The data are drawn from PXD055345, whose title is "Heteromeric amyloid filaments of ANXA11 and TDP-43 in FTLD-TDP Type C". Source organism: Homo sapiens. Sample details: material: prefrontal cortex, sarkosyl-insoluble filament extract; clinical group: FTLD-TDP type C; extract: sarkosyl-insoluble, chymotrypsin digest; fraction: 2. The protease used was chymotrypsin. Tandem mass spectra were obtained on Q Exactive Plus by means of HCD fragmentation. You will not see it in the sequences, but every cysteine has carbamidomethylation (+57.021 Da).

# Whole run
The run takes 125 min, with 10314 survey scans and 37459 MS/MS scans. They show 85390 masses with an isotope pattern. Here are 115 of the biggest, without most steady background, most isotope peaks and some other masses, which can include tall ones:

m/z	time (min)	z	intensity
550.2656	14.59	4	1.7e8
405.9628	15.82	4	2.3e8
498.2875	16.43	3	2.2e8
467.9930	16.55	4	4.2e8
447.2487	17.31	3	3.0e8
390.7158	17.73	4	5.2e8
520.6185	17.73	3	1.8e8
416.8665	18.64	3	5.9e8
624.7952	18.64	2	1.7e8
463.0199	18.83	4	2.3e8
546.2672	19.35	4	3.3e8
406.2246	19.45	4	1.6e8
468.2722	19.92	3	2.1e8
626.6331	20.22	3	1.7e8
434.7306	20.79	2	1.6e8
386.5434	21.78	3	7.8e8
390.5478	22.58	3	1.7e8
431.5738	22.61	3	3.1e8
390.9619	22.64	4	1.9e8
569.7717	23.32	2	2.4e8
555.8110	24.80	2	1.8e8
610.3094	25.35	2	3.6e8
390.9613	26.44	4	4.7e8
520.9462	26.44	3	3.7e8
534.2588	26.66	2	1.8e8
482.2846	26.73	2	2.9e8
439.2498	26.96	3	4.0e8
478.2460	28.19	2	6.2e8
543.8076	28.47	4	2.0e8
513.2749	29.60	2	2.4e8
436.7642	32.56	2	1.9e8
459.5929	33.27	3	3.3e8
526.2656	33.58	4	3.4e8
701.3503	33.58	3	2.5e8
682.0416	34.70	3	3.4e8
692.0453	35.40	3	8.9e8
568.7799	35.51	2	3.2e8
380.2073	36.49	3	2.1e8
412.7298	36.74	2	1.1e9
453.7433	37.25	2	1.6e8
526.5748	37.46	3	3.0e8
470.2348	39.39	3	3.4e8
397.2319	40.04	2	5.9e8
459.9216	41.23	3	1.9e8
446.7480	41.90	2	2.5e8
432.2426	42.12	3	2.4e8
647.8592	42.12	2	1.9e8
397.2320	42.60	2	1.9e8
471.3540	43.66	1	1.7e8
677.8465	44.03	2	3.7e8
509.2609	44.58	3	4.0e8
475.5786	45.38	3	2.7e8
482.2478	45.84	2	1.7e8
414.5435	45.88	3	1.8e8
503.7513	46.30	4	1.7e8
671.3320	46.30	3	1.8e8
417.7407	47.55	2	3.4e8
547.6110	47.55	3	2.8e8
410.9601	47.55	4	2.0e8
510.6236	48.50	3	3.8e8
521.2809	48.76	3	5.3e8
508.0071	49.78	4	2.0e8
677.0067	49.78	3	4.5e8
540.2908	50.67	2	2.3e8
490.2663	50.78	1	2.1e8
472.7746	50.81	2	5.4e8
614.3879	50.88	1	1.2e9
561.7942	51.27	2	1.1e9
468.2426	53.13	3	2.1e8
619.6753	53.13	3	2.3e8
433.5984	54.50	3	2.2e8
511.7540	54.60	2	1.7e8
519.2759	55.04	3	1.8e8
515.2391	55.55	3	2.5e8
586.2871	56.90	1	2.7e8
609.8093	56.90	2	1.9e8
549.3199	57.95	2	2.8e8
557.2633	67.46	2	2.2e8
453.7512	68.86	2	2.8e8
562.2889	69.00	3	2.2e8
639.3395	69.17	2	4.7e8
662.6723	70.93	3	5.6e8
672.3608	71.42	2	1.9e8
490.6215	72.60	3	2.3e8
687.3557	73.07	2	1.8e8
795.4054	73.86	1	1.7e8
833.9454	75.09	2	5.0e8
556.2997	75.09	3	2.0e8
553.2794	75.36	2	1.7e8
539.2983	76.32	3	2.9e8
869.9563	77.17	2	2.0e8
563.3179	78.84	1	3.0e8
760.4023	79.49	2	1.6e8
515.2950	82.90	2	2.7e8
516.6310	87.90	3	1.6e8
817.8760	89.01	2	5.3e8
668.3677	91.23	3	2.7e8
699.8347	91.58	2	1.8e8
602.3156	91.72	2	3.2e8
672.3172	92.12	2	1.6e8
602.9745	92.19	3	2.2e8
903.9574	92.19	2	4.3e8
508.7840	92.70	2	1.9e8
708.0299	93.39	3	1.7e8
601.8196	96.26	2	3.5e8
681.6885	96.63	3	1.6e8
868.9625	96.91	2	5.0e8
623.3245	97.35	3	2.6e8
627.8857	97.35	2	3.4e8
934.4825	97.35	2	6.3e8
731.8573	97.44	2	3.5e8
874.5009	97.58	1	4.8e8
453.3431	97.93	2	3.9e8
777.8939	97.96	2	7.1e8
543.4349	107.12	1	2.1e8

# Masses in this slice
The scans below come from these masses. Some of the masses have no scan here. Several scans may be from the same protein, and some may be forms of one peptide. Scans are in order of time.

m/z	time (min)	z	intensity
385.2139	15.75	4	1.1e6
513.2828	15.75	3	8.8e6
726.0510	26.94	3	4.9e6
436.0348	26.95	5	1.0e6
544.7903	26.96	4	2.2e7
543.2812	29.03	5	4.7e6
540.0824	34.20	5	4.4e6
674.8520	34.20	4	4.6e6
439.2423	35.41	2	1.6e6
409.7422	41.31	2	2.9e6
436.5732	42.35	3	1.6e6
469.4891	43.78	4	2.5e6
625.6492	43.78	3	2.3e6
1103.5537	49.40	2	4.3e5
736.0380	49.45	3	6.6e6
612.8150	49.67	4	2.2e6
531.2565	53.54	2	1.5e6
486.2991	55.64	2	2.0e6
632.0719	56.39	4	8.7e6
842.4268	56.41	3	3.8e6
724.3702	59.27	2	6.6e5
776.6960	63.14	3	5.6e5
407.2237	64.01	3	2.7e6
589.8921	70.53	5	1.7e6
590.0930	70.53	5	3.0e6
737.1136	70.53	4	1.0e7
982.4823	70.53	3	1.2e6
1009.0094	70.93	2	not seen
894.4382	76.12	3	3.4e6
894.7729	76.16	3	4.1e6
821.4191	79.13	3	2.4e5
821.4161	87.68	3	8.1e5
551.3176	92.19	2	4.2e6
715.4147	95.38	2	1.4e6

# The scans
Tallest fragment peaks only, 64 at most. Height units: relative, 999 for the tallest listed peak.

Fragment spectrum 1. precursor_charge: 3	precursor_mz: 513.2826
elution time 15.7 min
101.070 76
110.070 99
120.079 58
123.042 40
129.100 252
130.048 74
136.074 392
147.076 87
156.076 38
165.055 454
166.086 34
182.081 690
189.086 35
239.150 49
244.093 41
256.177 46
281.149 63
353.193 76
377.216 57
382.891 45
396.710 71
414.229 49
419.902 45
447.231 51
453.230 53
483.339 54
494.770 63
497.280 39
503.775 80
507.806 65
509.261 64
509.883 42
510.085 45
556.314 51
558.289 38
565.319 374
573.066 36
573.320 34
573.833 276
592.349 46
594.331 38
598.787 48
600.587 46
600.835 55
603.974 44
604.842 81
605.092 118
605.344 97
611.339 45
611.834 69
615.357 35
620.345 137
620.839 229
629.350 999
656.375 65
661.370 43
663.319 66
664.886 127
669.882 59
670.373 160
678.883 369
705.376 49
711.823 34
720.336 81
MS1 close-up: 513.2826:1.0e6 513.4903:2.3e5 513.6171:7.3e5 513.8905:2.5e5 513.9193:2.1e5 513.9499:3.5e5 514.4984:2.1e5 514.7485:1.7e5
Potential peptides:
* VRVKKNSTTDQVY [very strong]
From: Sorting nexin-27 (SNX27, Q96L92)
What each peak is: 101.070 imm. Q, 120.079 b2-17^2+, 136.074 imm. Y, 182.081 y1, 189.086 internal-ST, 239.150 b2-17, 244.093 internal-DQ, 256.177 b2, 281.149 y2, 483.339 b4, 507.806 b9^2+, 556.314 b10-18^2+, 565.319 b10^2+, 620.345 b11-18^2+, 620.839 b11-17^2+, 629.350 b11^2+, 669.882 b12-18^2+, 670.373 b12-17^2+, 678.883 b12^2+

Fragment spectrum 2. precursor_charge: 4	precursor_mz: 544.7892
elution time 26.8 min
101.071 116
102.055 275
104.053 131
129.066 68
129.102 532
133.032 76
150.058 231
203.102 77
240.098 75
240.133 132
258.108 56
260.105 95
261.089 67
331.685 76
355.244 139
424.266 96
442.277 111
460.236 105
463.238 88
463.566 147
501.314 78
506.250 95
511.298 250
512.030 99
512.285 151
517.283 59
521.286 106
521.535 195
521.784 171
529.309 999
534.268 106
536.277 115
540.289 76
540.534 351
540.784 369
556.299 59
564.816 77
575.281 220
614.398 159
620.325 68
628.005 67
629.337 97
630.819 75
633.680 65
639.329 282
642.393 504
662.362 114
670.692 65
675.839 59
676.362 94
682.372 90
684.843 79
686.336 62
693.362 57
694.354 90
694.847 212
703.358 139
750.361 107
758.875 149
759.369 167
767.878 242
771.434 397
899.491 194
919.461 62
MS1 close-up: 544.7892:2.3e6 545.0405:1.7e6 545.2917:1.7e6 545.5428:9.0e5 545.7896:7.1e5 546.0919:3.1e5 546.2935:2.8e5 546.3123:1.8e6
Potential peptides:
* RVVSSIEQKTEGAEKKQQM [very strong]
From: 14-3-3 protein zeta/delta (YWHAZ, P63104)
What each peak is: 101.071 imm. Q, 102.055 imm. E, 104.053 imm. M, 129.066 internal-GA, 150.058 y1, 240.098 internal-EQ-18, 258.108 internal-EQ, 260.105 y2-18, 261.089 y2-17, 331.685 y5^2+, 355.244 b3, 424.266 b4-18, 442.277 b4, 460.236 y8^2+, 501.314 a5, 511.298 b5-18, 512.285 b5-17, 529.309 b5, 534.268 y4, 540.289 precursor-18^4+, 540.534 precursor-17^4+, 540.784 precursor-17^4+ 13C, 564.816 b10^2+, 575.281 y10^2+, 614.398 a6, 629.337 b11^2+, 630.819 y11-17^2+, 633.680 b17^3+, 639.329 y11^2+, 642.393 b6, 662.362 y5, 676.362 b18^3+, 694.354 y12-18^2+, 694.847 y12-17^2+, 703.358 y12^2+, 758.875 y13-18^2+, 759.369 y13-17^2+, 767.878 y13^2+, 771.434 b7, 899.491 b8, 919.461 y8

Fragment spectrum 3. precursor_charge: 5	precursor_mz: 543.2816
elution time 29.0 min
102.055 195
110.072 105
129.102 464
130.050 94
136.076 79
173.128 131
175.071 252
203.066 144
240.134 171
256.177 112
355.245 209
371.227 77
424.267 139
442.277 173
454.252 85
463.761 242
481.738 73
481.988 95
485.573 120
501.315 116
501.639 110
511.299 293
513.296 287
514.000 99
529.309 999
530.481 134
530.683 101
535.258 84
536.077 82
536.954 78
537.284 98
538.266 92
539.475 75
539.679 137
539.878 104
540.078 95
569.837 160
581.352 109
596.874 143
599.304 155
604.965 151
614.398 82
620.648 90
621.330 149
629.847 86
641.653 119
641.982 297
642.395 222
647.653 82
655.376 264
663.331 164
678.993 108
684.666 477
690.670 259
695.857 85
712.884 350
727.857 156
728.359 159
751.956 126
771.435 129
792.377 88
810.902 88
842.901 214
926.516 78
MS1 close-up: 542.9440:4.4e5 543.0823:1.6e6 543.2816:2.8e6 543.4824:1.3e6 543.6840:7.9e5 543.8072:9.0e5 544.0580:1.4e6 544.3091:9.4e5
Potential peptides:
* RVVSSIEQKTEGAEKKQQM[+15.9949]AREY as its M+1 isotope [very strong]
From: 14-3-3 protein zeta/delta (YWHAZ, P63104)
What each peak is: 102.055 imm. E, 136.076 imm. Y, 256.177 b2, 355.245 b3, 424.267 b4-18, 442.277 b4, 485.573 y12^3+, 501.315 a5, 511.299 b5-18, 529.309 b5, 535.258 y8^2+, 538.266 y4, 539.475 precursor-18^5+, 539.679 precursor-17^5+, 539.878 precursor-17^5+ 13C, 540.078 precursor-17^5+ 13C2, 599.304 y9^2+, 604.965 y15^3+, 614.398 a6, 642.395 b6, 647.653 y16^3+, 690.670 y17^3+, 695.857 y12-64^2+, 727.857 y12^2+, 728.359 y18^3+, 771.435 b7, 792.377 y13^2+, 810.902 y14-64^2+, 842.901 y14^2+

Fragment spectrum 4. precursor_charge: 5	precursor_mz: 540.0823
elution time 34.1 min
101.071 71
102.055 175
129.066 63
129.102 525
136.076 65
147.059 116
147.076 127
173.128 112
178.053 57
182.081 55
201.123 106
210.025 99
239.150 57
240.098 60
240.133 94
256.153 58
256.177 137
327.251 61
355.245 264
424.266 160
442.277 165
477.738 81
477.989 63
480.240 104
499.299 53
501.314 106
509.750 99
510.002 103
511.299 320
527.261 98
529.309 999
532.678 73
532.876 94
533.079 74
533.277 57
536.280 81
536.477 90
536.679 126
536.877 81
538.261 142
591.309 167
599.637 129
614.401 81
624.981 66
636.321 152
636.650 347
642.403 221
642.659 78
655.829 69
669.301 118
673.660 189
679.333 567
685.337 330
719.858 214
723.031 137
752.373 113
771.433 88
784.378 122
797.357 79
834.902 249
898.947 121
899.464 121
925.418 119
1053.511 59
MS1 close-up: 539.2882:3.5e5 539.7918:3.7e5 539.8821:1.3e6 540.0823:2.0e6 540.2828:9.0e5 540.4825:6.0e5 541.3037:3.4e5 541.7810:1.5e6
Potential peptides:
* RVVSSIEQKTEGAEKKQQMAREY as its M+1 isotope [very strong]
From: 14-3-3 protein zeta/delta (YWHAZ, P63104)
What each peak is: 101.071 imm. Q, 102.055 imm. E, 129.066 internal-GA, 136.076 imm. Y, 173.128 internal-SI-28, 182.081 y1, 201.123 internal-SI, 239.150 b2-17, 256.153 b5-18^2+, 256.177 b2, 327.251 a3, 355.245 b3, 424.266 b4-18, 442.277 b4, 480.240 y12^3+, 501.314 a5, 511.299 b5-18, 527.261 y8^2+, 529.309 b5, 536.280 precursor-18^5+, 536.477 precursor-17^5+, 536.679 precursor-17^5+ 13C, 536.877 precursor-17^5+ 13C2, 538.261 y4, 591.309 y9^2+, 599.637 y15^3+, 655.829 y10^2+, 669.301 y5, 685.337 y17^3+, 719.858 y12^2+, 723.031 y18^3+, 771.433 b7, 784.378 y13^2+, 797.357 y6, 834.902 y14^2+, 898.947 y15^2+, 925.418 y7, 1053.511 y8

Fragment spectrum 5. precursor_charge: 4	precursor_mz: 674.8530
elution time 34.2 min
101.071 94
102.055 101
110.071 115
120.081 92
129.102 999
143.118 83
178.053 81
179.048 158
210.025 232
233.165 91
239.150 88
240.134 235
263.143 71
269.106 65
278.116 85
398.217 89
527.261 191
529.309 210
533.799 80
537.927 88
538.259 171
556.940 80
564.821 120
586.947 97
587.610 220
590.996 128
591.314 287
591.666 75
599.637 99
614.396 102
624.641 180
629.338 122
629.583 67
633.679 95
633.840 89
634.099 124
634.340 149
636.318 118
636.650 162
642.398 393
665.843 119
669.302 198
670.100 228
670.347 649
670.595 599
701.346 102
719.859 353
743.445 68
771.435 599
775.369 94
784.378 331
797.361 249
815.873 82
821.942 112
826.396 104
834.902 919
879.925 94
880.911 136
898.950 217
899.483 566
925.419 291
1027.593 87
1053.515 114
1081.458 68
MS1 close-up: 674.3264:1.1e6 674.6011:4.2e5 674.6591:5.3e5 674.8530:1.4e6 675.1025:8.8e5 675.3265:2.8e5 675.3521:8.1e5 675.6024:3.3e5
Potential peptides:
* RVVSSIEQKTEGAEKKQQMAREY as its M+1 isotope [very strong]
From: 14-3-3 protein zeta/delta (YWHAZ, P63104)
What each peak is: 101.071 imm. Q, 102.055 imm. E, 120.081 b2-17^2+, 239.150 b2-17, 527.261 y8^2+, 529.309 b5, 538.259 y4, 556.940 y14^3+, 564.821 b10^2+, 590.996 b16^3+, 591.314 y9^2+, 599.637 y15^3+, 614.396 a6, 629.338 b11^2+, 633.679 b17^3+, 642.398 b6, 669.302 y5, 670.100 precursor-18^4+, 670.347 precursor-17^4+, 670.595 precursor-17^4+ 13C, 719.859 y12^2+, 743.445 a7, 771.435 b7, 775.369 y13-18^2+, 784.378 y13^2+, 797.361 y6, 821.942 b15^2+, 826.396 y14-17^2+, 834.902 y14^2+, 898.950 y15^2+, 925.419 y7, 1027.593 b9, 1053.515 y8

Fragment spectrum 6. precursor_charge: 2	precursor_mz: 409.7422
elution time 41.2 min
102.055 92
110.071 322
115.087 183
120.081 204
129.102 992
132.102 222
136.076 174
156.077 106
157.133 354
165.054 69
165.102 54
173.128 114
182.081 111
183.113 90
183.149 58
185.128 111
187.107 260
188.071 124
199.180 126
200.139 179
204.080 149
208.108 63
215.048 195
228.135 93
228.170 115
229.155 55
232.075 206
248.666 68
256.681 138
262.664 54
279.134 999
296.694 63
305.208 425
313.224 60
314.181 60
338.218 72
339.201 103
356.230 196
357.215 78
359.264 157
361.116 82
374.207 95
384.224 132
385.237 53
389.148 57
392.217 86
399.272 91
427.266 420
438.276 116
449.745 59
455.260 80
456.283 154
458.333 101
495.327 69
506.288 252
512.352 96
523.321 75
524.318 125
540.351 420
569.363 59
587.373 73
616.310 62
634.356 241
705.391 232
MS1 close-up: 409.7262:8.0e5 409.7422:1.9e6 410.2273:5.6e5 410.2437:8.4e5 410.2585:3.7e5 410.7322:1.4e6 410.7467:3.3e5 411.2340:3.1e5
Potential peptides:
* LAKNLPY [very strong]
From: Nucleolin (NCL, P19338)
What each peak is: 136.076 imm. Y, 157.133 a2, 182.081 y1, 185.128 b2, 279.134 y2, 313.224 b3, 314.181 internal-AKN, 356.230 internal-KNL, 374.207 y3-18, 392.217 y3, 399.272 a4, 427.266 b4, 512.352 a5, 523.321 b5-17, 540.351 b5, 634.356 y5, 705.391 y6

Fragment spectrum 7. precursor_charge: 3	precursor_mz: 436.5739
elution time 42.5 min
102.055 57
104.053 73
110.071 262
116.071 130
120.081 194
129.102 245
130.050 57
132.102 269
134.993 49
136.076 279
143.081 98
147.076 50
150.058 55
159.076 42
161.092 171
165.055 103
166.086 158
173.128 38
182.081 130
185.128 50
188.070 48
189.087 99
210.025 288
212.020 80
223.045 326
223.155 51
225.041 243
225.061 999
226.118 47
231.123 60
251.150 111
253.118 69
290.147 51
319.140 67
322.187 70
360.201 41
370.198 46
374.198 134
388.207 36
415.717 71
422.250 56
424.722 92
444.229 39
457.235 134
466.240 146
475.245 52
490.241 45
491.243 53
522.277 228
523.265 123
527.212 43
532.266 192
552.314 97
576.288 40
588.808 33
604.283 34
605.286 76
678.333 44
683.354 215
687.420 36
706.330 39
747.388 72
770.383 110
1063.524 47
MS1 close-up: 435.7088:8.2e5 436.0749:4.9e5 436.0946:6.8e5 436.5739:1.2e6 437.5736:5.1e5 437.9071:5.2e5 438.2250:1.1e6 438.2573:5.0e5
Potential peptides:
* LRHDPQTTNLL [very strong]
From: CD81 antigen (CD81, P60033)
What each peak is: 110.071 imm. H, 132.102 y1, 374.198 b6^2+, 415.717 b7-18^2+, 424.722 b7^2+, 466.240 b8-18^2+, 475.245 b8^2+, 522.277 b4, 523.265 b9-18^2+, 532.266 b9^2+, 588.808 b10^2+, 747.388 b6, 1063.524 b9

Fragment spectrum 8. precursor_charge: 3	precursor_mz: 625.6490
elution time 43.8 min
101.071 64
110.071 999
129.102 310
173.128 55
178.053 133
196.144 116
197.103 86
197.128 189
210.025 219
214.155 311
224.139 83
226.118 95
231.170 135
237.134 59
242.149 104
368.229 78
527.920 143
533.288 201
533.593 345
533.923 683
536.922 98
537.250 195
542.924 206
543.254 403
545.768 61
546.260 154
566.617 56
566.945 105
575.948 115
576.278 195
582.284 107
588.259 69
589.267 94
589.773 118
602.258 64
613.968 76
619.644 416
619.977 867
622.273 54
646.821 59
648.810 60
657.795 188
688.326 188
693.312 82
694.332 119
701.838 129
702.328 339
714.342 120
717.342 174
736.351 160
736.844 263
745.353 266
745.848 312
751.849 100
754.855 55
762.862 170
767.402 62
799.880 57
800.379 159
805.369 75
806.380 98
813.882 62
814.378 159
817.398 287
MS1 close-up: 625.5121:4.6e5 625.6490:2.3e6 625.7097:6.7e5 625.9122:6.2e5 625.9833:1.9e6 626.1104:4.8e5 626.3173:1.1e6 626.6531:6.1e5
Potential peptides:
* QLSIHEREDSPQSHVL [strong]
From: Sodium/potassium-transporting ATPase subunit alpha-2 (ATP1A2, P50993)
What each peak is: 101.071 a1, 110.071 imm. H, 214.155 a2, 224.139 b2-18, 226.118 internal-PQ, 231.170 y2, 237.134 internal-HV, 242.149 b2, 368.229 y3, 545.768 b9-18^2+, 546.260 b9-17^2+, 589.773 b10-17^2+, 619.644 precursor-18^3+, 619.977 precursor-17^3+, 648.810 y11^2+, 701.838 b12-18^2+, 702.328 b12-17^2+, 717.342 y12^2+, 745.353 b13-18^2+, 745.848 b13-17^2+, 767.402 y7, 813.882 b14-18^2+, 814.378 b14-17^2+, 817.398 y14^2+

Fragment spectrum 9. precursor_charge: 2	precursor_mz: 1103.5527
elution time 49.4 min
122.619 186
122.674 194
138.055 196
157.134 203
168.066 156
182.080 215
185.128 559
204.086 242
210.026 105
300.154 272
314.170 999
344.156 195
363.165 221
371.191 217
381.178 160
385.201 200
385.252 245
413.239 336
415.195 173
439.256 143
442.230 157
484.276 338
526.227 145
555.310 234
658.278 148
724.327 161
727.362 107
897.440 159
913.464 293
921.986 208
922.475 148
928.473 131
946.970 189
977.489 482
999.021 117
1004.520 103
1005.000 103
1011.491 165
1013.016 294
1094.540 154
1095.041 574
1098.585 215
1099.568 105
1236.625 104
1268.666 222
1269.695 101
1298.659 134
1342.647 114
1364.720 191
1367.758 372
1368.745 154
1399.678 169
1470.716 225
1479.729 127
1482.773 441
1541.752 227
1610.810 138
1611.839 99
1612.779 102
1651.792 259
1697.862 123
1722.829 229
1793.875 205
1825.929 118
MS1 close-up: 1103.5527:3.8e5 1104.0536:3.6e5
Potential peptides:
* LAEVAAGDDKKGIVDQSQQAY [very strong]
From: 14-3-3 protein zeta/delta (YWHAZ, P63104)
What each peak is: 157.134 a2, 182.080 y1, 185.128 b2, 300.154 internal-AEV, 314.170 b3, 344.156 internal-QSQ, 363.165 y3-18, 371.191 internal-AEVA, 381.178 y3, 413.239 b4, 415.195 internal-SQQA, 484.276 b5, 555.310 b6, 724.327 y6, 727.362 b8, 897.440 y17^2+, 913.464 b18^2+, 946.970 y18^2+, 977.489 b19^2+, 1004.520 b20-17^2+, 1011.491 y19^2+, 1013.016 b20^2+, 1094.540 precursor-18^2+, 1095.041 precursor-17^2+, 1098.585 b11, 1236.625 y11, 1268.666 b13, 1364.720 y12, 1367.758 b14, 1479.729 y13, 1482.773 b15, 1610.810 b16, 1651.792 y15, 1697.862 b17, 1722.829 y16, 1793.875 y17, 1825.929 b18

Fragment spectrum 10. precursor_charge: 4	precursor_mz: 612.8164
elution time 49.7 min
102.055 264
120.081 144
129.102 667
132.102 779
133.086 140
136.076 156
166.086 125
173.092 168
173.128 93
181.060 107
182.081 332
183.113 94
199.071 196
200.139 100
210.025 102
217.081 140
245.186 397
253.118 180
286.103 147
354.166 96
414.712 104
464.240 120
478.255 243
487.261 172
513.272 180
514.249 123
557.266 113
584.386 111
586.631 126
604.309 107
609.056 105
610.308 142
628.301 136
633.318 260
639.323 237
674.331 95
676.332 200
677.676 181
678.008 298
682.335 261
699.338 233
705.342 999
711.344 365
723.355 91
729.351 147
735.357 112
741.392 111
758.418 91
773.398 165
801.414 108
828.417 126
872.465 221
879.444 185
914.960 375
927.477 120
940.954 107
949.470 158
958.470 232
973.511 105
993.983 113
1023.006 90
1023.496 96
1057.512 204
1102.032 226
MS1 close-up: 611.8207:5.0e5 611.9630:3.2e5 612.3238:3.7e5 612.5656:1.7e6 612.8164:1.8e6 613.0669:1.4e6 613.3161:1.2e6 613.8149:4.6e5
Potential peptides:
* KAGQENISVSKRDTAGDASESALL as its M+1 isotope [very strong]
From: Sodium/potassium-transporting ATPase subunit alpha-2 (ATP1A2, P50993)
What each peak is: 102.055 imm. E, 120.081 b3-18^2+, 132.102 y1, 173.092 internal-TA, 183.113 b2-17, 199.071 internal-DT-18, 200.139 b2, 217.081 internal-DT, 245.186 y2, 414.712 b8^2+, 464.240 b9^2+, 487.261 internal-SKRD, 586.631 b17^3+, 610.308 b18^3+, 628.301 b6, 639.323 b19^3+, 682.335 b20^3+, 711.344 b21^3+, 741.392 b7, 801.414 y16-18^2+, 828.417 b8, 879.444 b17^2+, 914.960 b18^2+, 927.477 b9, 949.470 b19-18^2+, 958.470 b19^2+, 1023.006 b20^2+, 1023.496 y20-17^2+, 1057.512 b21-18^2+, 1102.032 b22^2+

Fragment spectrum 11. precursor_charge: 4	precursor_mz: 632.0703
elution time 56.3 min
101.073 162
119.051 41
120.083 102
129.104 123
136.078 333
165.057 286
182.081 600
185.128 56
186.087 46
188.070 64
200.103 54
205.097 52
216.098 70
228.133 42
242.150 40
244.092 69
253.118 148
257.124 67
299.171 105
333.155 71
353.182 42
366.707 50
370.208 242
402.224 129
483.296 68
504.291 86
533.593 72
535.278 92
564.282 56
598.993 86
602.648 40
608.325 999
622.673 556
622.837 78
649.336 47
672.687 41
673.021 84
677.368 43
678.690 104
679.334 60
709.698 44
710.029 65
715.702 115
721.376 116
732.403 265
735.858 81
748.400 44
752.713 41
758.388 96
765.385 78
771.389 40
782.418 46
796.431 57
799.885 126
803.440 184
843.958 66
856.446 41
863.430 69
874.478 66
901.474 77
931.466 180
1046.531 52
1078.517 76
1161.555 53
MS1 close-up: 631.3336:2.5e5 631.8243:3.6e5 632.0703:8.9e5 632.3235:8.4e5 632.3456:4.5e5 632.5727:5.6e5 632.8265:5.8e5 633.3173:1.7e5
Against scan 9, this peptide measures about 319.16 Da heavier. Recurring here: scan 9's y1. Moved by the same mass: scan 9's b2 to 504.291 (b4 here), b4 to 732.403 (b6 here), b5 to 803.440 (b7 here), b6 to 874.478 (b8 here), b8 to 1046.531 (b10 here).
Potential peptides:
* RYLAEVAAGDDKKGIVDQSQQAY [very strong]
From: 14-3-3 protein zeta/delta (YWHAZ, P63104)
What each peak is: 136.078 imm. Y, 182.081 y1, 200.103 internal-AAG, 242.150 internal-VAA, 244.092 internal-AGD, 253.118 y2, 299.171 internal-VAAG, 366.707 b6^2+, 402.224 b7^2+, 504.291 b4, 673.021 b19^3+, 715.702 b20^3+, 732.403 b6, 758.388 b21^3+, 803.440 b7, 843.958 b16^2+, 874.478 b8, 901.474 b17^2+, 1046.531 b10, 1161.555 b11

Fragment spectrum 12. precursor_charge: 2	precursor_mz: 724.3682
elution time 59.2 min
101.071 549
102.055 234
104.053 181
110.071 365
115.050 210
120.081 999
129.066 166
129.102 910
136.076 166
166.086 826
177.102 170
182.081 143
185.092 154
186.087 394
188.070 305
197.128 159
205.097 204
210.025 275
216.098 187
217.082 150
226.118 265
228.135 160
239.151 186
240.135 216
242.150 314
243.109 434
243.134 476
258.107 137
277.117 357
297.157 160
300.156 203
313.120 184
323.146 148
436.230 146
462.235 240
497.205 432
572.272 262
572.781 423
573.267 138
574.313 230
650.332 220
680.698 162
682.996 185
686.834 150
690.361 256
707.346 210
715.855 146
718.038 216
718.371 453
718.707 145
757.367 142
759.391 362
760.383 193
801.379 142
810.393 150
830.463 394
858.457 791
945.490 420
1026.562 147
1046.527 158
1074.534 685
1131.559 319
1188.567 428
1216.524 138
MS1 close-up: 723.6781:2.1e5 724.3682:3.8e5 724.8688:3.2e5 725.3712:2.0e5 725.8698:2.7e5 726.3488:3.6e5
Potential peptides:
* GFNVRGQVSEGGQL [very strong]
From: Sorting nexin-27 (SNX27, Q96L92)
What each peak is: 101.071 imm. Q, 102.055 imm. E, 120.081 imm. F, 177.102 a2, 205.097 b2, 242.150 y2-18, 243.109 internal-GGQ, 243.134 y2-17, 300.156 y3-17, 572.272 y6-18, 574.313 b5, 715.855 precursor-17^2+, 759.391 b7, 830.463 a8, 858.457 b8, 945.490 b9, 1074.534 b10, 1131.559 b11, 1188.567 b12

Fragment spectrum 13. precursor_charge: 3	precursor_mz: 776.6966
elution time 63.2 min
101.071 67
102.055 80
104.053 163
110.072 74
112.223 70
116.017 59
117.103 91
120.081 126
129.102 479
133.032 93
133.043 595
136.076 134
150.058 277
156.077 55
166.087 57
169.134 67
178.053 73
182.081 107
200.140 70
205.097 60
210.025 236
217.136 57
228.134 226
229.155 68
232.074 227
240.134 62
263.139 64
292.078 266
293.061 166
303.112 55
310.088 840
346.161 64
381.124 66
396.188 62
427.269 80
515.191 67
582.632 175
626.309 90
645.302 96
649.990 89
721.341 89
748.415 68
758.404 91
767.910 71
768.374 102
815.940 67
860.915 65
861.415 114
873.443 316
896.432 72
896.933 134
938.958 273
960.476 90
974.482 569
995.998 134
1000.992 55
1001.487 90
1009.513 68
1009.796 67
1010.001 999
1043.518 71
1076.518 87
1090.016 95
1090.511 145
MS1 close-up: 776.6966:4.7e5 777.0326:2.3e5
Potential peptides:
* VQKAKLAEQAERYDDMAACM [strong]
From: 14-3-3 protein zeta/delta (YWHAZ, P63104)
What each peak is: 101.071 imm. Q, 102.055 imm. E, 104.053 imm. M, 133.043 imm. C(cam), 136.076 imm. Y, 150.058 y1, 200.140 a2, 228.134 b2, 232.074 internal-AC, 292.078 y2-18, 303.112 internal-AAC, 310.088 y2, 381.124 y3, 427.269 b4, 873.443 b15^2+, 938.958 b16^2+, 974.482 b17^2+, 1000.992 b18-18^2+, 1001.487 b18-17^2+, 1010.001 b18^2+, 1090.016 b19^2+, 1090.511 b19^2+ 13C

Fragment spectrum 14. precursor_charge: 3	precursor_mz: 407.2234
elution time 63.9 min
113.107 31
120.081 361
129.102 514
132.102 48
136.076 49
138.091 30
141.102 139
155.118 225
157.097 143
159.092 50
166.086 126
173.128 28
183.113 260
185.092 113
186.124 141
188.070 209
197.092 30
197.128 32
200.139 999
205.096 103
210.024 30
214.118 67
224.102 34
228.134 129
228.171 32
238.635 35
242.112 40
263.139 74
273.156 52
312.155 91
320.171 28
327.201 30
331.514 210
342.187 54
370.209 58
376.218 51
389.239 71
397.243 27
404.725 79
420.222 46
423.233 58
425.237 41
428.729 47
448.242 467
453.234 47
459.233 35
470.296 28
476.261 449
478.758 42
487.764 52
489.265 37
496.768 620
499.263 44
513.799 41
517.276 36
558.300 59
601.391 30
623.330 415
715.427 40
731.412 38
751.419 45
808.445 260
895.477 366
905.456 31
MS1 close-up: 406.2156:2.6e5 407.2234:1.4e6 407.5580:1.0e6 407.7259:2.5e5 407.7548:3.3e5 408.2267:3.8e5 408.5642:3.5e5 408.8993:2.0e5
Potential peptides:
* NLPSGKFPRGF [very strong]
From: Sodium/potassium-transporting ATPase subunit alpha-2 (ATP1A2, P50993)
What each peak is: 120.081 imm. F, 157.097 internal-PS-28, 166.086 y1, 185.092 internal-PS, 186.124 internal-GK, 200.139 a2, 205.096 y2-18, 224.102 internal-PSG-18, 228.134 b2, 238.635 y4^2+, 242.112 internal-PSG, 273.156 internal-SGK, 331.514 y9^3+, 370.209 internal-PSGK, 376.218 y6^2+, 404.725 y7^2+, 420.222 internal-SGKF, 448.242 y8^2+, 459.233 y4-17, 476.261 y4, 487.764 y9-18^2+, 496.768 y9^2+, 517.276 internal-PSGKF, 623.330 y5, 751.419 y6, 808.445 y7, 895.477 y8

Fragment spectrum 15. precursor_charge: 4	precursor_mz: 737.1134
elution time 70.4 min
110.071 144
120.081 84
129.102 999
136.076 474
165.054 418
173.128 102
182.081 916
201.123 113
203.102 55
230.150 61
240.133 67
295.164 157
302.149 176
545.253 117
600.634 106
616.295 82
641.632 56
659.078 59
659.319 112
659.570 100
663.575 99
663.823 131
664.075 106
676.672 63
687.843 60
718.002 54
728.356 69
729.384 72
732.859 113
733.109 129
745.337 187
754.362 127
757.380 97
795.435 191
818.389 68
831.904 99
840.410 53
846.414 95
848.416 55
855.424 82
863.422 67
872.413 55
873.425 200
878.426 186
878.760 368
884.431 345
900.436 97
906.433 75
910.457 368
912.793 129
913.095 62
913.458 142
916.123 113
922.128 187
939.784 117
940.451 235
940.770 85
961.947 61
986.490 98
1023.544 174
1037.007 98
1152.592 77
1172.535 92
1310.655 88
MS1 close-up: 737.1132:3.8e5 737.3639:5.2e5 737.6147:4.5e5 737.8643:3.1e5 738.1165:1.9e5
Potential peptides:
* KTEADAEKTFEEKQGTEIDGRSISLY [very strong]
From: Nucleolin (NCL, P19338)
What each peak is: 120.081 imm. F, 136.076 imm. Y, 173.128 internal-SI-28, 182.081 y1, 201.123 internal-SI, 230.150 b2, 295.164 y2, 545.253 b5, 616.295 b6, 641.632 b17^3+, 732.859 precursor-17^4+, 733.109 precursor-17^4+ 13C, 745.337 b7, 754.362 b13^2+, 795.435 y7, 818.389 b14^2+, 848.416 y15^2+, 855.424 b23^3+, 873.425 b8, 884.431 b24^3+, 910.457 y8, 922.128 b25^3+, 939.784 y25^3+, 961.947 b17^2+, 986.490 y17^2+, 1023.544 y9, 1037.007 y18^2+, 1152.592 y10, 1310.655 y12

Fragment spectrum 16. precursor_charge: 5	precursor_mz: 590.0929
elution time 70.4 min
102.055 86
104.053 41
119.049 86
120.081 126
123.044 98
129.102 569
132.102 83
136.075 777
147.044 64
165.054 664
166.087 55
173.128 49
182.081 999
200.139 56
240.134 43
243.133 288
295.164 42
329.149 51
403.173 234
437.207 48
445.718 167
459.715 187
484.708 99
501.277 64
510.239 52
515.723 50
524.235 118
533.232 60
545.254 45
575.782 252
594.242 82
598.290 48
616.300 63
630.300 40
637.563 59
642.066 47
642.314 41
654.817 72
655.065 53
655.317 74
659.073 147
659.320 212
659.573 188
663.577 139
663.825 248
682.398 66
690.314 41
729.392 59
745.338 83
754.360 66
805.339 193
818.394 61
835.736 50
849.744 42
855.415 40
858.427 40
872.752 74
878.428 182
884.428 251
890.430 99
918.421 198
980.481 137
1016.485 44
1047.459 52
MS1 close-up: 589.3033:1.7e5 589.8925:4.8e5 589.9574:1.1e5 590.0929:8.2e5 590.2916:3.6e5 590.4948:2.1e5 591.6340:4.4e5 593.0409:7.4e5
Potential peptides:
* KTEADAEKTFEEKQGTEIDGRSISLY as its M+1 isotope [strong]
From: Nucleolin (NCL, P19338)
What each peak is: 102.055 imm. E, 120.081 imm. F, 136.075 imm. Y, 182.081 y1, 295.164 y2, 545.254 b5, 598.290 b6-18, 616.300 b6, 690.314 b12^2+, 745.338 b7, 754.360 b13^2+, 818.394 b14^2+, 855.415 b23^3+, 884.428 b24^3+

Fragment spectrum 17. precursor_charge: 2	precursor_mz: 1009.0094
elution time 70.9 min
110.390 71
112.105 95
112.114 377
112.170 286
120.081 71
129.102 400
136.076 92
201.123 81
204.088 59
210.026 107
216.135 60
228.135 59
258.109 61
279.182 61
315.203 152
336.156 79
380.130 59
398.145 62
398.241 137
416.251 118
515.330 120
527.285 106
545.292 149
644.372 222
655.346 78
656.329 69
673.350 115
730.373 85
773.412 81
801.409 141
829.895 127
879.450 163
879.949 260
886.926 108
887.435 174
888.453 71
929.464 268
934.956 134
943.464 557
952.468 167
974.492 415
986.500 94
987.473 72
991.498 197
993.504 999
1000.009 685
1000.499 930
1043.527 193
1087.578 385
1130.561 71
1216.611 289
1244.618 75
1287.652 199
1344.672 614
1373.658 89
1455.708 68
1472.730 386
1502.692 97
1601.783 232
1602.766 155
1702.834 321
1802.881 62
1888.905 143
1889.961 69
Potential peptides:
* KSVTEQGAELSNEERNLL [very strong]
From: 14-3-3 protein zeta/delta (YWHAZ, P63104)
What each peak is: 201.123 internal-VT, 216.135 b2, 228.135 internal-NL, 258.109 internal-EQ, 315.203 b3, 398.241 b4-18, 416.251 b4, 515.330 y4, 527.285 b5-18, 545.292 b5, 644.372 y5, 655.346 b6-18, 656.329 b6-17, 673.350 b6, 730.373 b7, 773.412 y6, 801.409 b8, 829.895 b15^2+, 886.926 b16^2+, 887.435 b16^2+ 13C, 934.956 b17-17^2+, 943.464 b17^2+, 974.492 y8, 1000.009 precursor-18^2+, 1000.499 precursor-17^2+, 1043.527 b10, 1087.578 y9, 1130.561 b11, 1216.611 y10, 1244.618 b12, 1287.652 y11, 1344.672 y12, 1373.658 b13, 1455.708 y13-17, 1472.730 y13, 1502.692 b14, 1601.783 y14, 1702.834 y15, 1888.905 y17

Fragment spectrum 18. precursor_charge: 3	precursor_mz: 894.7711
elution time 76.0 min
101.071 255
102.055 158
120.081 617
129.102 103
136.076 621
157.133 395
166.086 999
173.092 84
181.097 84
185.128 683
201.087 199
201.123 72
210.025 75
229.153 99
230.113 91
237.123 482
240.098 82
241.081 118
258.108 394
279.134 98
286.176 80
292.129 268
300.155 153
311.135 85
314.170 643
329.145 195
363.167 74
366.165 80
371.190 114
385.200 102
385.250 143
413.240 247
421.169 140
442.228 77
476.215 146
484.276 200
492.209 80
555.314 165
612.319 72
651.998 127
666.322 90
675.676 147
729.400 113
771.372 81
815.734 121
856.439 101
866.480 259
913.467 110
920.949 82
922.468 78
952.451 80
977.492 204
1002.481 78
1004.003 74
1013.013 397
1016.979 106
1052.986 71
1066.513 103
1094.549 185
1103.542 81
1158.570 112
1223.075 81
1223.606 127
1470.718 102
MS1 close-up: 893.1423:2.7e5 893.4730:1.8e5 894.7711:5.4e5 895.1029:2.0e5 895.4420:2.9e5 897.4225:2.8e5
Potential peptides:
* LAEVAAGDDKKGIVDQSQQAYQEAF as its M+1 isotope [strong]
From: 14-3-3 protein zeta/delta (YWHAZ, P63104)
What each peak is: 101.071 imm. Q, 102.055 imm. E, 120.081 imm. F, 136.076 imm. Y, 157.133 a2, 166.086 y1, 173.092 internal-AE-28, 185.128 b2, 201.087 internal-AE, 230.113 internal-QE-28, 237.123 y2, 240.098 internal-QE-18, 258.108 internal-QE, 286.176 a3, 292.129 internal-YQ, 300.155 internal-AEV, 311.135 internal-QEA-18, 314.170 b3, 329.145 internal-QEA, 363.167 internal-QAY, 366.165 y3, 371.190 internal-AEVA, 413.240 b4, 421.169 internal-YQE, 476.215 y4-18, 484.276 b5, 492.209 internal-AYQE, 555.314 b6, 913.467 b18^2+, 977.492 b19^2+, 1004.003 b20-18^2+, 1013.013 b20^2+, 1094.549 b21^2+, 1158.570 b22^2+

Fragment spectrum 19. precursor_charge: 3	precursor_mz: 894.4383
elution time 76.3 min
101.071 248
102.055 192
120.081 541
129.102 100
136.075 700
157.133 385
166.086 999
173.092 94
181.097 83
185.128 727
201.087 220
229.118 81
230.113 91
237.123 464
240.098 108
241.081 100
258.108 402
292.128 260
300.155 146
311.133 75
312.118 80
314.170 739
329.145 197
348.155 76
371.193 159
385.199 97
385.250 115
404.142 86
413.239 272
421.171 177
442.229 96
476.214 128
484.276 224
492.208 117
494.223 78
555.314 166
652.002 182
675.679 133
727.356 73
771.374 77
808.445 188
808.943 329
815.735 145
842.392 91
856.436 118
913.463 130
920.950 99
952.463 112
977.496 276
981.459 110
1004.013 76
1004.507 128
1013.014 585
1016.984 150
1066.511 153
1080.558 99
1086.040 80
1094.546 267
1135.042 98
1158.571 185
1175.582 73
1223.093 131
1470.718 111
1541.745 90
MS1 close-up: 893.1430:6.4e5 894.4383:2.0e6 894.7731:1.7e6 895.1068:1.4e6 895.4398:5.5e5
Compared with scan 9, the neutral mass is about 475.20 Da heavier. The peaks in common include that scan's b3, b4, b5, b6, b8, b18^2+, b19^2+ and b20^2+. Moved by the same mass, divided by the ion's charge: scan 9's y17^2+ to 1135.042 (y21^2+ here).
Potential peptides:
* LAEVAAGDDKKGIVDQSQQAYQEAF [very strong]
From: 14-3-3 protein zeta/delta (YWHAZ, P63104)
What each peak is: 101.071 imm. Q, 102.055 imm. E, 120.081 imm. F, 136.075 imm. Y, 157.133 a2, 166.086 y1, 173.092 internal-AE-28, 185.128 b2, 201.087 internal-AE, 229.118 internal-EV, 230.113 internal-QE-28, 237.123 y2, 240.098 internal-QE-18, 258.108 internal-QE, 292.128 internal-YQ, 300.155 internal-AEV, 311.133 internal-QEA-18, 314.170 b3, 329.145 internal-QEA, 348.155 y3-18, 371.193 internal-AEVA, 413.239 b4, 421.171 internal-YQE, 476.214 y4-18, 484.276 b5, 492.208 internal-AYQE, 494.223 y4, 555.314 b6, 727.356 b8, 842.392 b9, 913.463 b18^2+, 952.463 b10-18, 977.496 b19^2+, 1004.013 b20-18^2+, 1004.507 b20-17^2+, 1013.014 b20^2+, 1080.558 b11-18, 1086.040 b21-17^2+, 1094.546 b21^2+, 1135.042 y21^2+, 1158.571 b22^2+, 1223.093 b23^2+

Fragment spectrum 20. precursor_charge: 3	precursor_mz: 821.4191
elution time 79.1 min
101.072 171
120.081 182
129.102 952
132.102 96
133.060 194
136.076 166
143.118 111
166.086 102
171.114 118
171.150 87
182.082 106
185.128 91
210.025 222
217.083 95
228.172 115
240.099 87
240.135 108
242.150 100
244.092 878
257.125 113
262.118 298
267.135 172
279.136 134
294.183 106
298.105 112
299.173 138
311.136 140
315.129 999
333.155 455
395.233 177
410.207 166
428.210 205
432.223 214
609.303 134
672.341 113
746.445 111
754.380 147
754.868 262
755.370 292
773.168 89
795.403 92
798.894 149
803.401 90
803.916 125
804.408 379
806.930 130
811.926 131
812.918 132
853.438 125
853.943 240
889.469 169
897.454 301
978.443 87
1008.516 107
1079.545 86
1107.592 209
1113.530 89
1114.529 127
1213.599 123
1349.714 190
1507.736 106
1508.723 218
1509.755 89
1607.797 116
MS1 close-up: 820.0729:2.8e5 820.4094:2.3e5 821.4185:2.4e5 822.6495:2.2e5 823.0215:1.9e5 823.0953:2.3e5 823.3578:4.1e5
Potential peptides:
* DQALQQAVVDDDANNAKAVVKTF as its M+2 isotope [moderate]
From: CD81 antigen (CD81, P60033), if the peptide is right
What each peak is: 101.072 imm. Q, 120.081 imm. F, 166.086 y1, 244.092 b2, 267.135 y2, 298.105 b3-17, 299.173 internal-QAV, 315.129 b3, 395.233 y3, 410.207 b4-18, 428.210 b4, 754.380 y14^2+, 755.370 b7, 795.403 y15-17^2+, 803.916 y15^2+, 853.438 y16^2+, 853.943 y16^2+ 13C, 1008.516 y19-17^2+, 1507.736 y14

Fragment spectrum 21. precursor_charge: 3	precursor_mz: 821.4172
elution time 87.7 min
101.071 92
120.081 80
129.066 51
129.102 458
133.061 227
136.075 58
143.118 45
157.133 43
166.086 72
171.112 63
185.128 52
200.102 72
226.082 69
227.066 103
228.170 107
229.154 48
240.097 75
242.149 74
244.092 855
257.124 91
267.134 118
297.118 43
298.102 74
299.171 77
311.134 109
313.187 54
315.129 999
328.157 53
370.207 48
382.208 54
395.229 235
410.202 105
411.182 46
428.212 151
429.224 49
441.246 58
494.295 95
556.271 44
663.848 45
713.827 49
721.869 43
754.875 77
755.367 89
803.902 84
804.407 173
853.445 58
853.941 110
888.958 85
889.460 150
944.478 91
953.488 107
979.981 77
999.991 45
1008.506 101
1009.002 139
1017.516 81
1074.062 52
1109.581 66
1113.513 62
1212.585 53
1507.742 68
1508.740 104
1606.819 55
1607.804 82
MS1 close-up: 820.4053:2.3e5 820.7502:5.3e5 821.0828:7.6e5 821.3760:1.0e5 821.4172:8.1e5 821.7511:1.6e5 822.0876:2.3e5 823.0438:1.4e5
Potential peptides:
* DQALQQAVVDDDANNAKAVVKTF as its M+2 isotope [moderate]
* DQALQQAVVDDDANN[+0.9840]AKAVVKTF as its M+1 isotope [very weak]
* DQALQQAVVDDDAN[+0.9840]NAKAVVKTF as its M+1 isotope [very weak]
Either deamidation, or the instrument picked a heavier isotope.
From: CD81 antigen (CD81, P60033)
What each peak is for the leading candidate: 101.071 imm. Q, 120.081 imm. F, 143.118 internal-AV-28, 157.133 internal-AL-28, 166.086 y1, 171.112 internal-AV, 185.128 internal-AL, 200.102 internal-QA, 226.082 b2-18, 227.066 b2-17, 228.170 internal-VK, 242.149 internal-LQ, 244.092 b2, 257.124 internal-QQ, 267.134 y2, 297.118 b3-18, 298.102 b3-17, 299.171 internal-QAV, 313.187 internal-QAL, 315.129 b3, 370.207 internal-LQQ, 395.229 y3, 410.202 b4-18, 411.182 b4-17, 428.212 b4, 441.246 internal-QALQ, 494.295 y4, 556.271 b5, 755.367 b7, 803.902 y15^2+, 804.407 y15^2+ 13C, 853.445 y16^2+, 853.941 y16^2+ 13C, 888.958 y17^2+, 889.460 y17^2+ 13C, 944.478 y18-17^2+, 1008.506 y19-17^2+, 1009.002 y19-17^2+ 13C, 1507.742 y14, 1508.740 y14 13C, 1606.819 y15

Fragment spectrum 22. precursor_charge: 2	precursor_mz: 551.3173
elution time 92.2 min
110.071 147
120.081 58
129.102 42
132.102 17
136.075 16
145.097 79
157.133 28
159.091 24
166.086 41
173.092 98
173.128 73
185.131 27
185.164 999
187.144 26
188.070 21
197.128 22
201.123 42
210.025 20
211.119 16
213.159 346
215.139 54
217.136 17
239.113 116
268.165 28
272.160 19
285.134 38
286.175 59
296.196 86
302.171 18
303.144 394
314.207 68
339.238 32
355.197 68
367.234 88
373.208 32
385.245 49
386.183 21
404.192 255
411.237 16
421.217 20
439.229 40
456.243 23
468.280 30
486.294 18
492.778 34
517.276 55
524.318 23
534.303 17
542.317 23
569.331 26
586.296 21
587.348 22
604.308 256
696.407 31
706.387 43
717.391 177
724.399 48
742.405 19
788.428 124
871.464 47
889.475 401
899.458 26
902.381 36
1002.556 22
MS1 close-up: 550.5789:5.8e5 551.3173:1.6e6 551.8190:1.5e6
Potential peptides:
* VITAISITHF [very strong]
From: Sorting nexin-27 (SNX27, Q96L92)
What each peak is: 110.071 imm. H, 120.081 imm. F, 145.097 internal-TA-28, 166.086 y1, 173.092 internal-TA, 173.128 internal-IS-28, 185.164 a2, 187.144 internal-IT-28, 197.128 internal-IT-18, 201.123 internal-IS, 211.119 internal-TH-28, 213.159 b2, 215.139 internal-IT, 239.113 internal-TH, 268.165 internal-ITA-18, 272.160 internal-AIS, 285.134 y2-18, 286.175 internal-ITA, 296.196 b3-18, 302.171 internal-SIT, 303.144 y2, 314.207 b3, 367.234 b4-18, 373.208 internal-TAIS, 385.245 b4, 386.183 y3-18, 404.192 y3, 439.229 internal-SITH, 492.778 y9-18^2+, 517.276 y4, 542.317 precursor-18^2+, 586.296 y5-18, 604.308 y5, 717.391 y6, 788.428 y7, 871.464 y8-18, 889.475 y8, 1002.556 y9

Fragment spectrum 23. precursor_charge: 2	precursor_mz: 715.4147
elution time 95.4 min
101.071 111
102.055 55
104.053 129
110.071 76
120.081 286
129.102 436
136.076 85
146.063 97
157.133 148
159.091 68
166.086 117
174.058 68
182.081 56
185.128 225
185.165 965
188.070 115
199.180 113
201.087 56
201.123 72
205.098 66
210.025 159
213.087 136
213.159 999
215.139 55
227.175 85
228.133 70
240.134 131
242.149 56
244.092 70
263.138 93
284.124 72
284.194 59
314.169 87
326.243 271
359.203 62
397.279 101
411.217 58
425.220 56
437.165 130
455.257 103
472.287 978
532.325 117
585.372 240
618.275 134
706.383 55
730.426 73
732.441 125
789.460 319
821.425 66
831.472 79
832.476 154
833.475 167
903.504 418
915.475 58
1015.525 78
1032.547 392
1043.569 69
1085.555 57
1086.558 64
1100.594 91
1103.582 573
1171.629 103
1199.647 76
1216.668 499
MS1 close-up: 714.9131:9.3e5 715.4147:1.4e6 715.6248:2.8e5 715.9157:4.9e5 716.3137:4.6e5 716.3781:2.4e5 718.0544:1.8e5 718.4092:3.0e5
Potential peptides:
* VILAENGFLPSRL as its M+1 isotope [very strong]
From: Sodium/potassium-transporting ATPase subunit alpha-2 (ATP1A2, P50993)
What each peak is: 102.055 imm. E, 120.081 imm. F, 157.133 internal-LA-28, 185.128 internal-LA, 185.165 a2, 199.180 internal-IL-28, 201.087 internal-AE, 205.098 internal-GF, 213.159 b2, 227.175 internal-IL, 244.092 internal-EN, 314.169 internal-LAE, 326.243 b3, 397.279 b4, 455.257 y4-17, 472.287 y4, 585.372 y5, 732.441 y6, 789.460 y7, 903.504 y8, 1015.525 y9-17, 1032.547 y9, 1086.558 y10-17, 1103.582 y10, 1199.647 y11-17, 1216.668 y11

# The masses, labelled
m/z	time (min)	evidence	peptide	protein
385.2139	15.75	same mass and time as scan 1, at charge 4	VRVKKNSTTDQVY	SNX27
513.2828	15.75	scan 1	VRVKKNSTTDQVY	SNX27
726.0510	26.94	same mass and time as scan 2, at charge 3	RVVSSIEQKTEGAEKKQQM	YWHAZ
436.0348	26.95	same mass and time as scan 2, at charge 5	RVVSSIEQKTEGAEKKQQM	YWHAZ
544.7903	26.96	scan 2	RVVSSIEQKTEGAEKKQQM	YWHAZ
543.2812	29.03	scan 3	RVVSSIEQKTEGAEKKQQM[+15.9949]AREY as its M+1 isotope	YWHAZ
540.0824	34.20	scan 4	RVVSSIEQKTEGAEKKQQMAREY as its M+1 isotope	YWHAZ
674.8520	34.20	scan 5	RVVSSIEQKTEGAEKKQQMAREY as its M+1 isotope	YWHAZ
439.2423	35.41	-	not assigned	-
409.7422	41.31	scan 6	LAKNLPY	NCL
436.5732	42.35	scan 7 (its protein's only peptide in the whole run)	LRHDPQTTNLL	CD81 (rests on one peptide)
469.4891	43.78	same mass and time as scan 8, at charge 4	QLSIHEREDSPQSHVL	ATP1A2
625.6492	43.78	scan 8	QLSIHEREDSPQSHVL	ATP1A2
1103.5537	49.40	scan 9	LAEVAAGDDKKGIVDQSQQAY	YWHAZ
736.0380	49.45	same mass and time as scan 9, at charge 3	LAEVAAGDDKKGIVDQSQQAY	YWHAZ
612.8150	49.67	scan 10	KAGQENISVSKRDTAGDASESALL as its M+1 isotope	ATP1A2
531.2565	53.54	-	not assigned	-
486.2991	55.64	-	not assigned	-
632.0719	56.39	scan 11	RYLAEVAAGDDKKGIVDQSQQAY	YWHAZ
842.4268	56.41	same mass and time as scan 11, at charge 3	RYLAEVAAGDDKKGIVDQSQQAY	YWHAZ
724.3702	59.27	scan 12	GFNVRGQVSEGGQL	SNX27
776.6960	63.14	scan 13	VQKAKLAEQAERYDDMAACM	YWHAZ
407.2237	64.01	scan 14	NLPSGKFPRGF	ATP1A2
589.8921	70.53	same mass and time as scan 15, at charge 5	KTEADAEKTFEEKQGTEIDGRSISLY	NCL
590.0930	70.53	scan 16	KTEADAEKTFEEKQGTEIDGRSISLY as its M+1 isotope	NCL
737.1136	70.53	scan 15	KTEADAEKTFEEKQGTEIDGRSISLY	NCL
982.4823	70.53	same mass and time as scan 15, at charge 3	KTEADAEKTFEEKQGTEIDGRSISLY	NCL
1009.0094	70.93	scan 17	KSVTEQGAELSNEERNLL	YWHAZ
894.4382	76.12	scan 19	LAEVAAGDDKKGIVDQSQQAYQEAF	YWHAZ
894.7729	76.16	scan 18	LAEVAAGDDKKGIVDQSQQAYQEAF as its M+1 isotope	YWHAZ
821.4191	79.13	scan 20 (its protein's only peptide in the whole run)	DQALQQAVVDDDANNAKAVVKTF as its M+2 isotope (uncertain)	CD81, if the peptide is right (rests on one peptide)
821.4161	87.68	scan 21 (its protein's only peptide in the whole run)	DQALQQAVVDDDANNAKAVVKTF as its M+2 isotope (uncertain)	CD81 (rests on one peptide)
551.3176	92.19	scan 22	VITAISITHF	SNX27
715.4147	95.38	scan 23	VILAENGFLPSRL as its M+1 isotope	ATP1A2

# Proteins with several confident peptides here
- Scans 1, 12 and 22: 3 peptides of Sorting nexin-27 (SNX27, Q96L92). These scans cover residues 54-67, 289-301 and 442-451 of its 541 residues.
- Scans 2, 3, 4, 5, 9, 11, 13, 17, 18 and 19: 7 peptides of 14-3-3 protein zeta/delta (YWHAZ, P63104). These scans cover residues 7-44, 60-82 and 127-153 of its 245 residues.
- Scans 6, 15 and 16: 2 peptides of Nucleolin (NCL, P19338). These scans cover residues 396-402 and 437-462 of its 710 residues.
- Scans 7 and 21: 2 peptides of CD81 antigen (CD81, P60033). These scans cover residues 35-45 and 128-150 of its 236 residues. Scan 20 may belong here too.
- Scans 8, 10, 14 and 23: 4 peptides of Sodium/potassium-transporting ATPase subunit alpha-2 (ATP1A2, P50993). These scans cover residues 432-455, 487-502, 556-566 and 868-880 of its 1020 residues.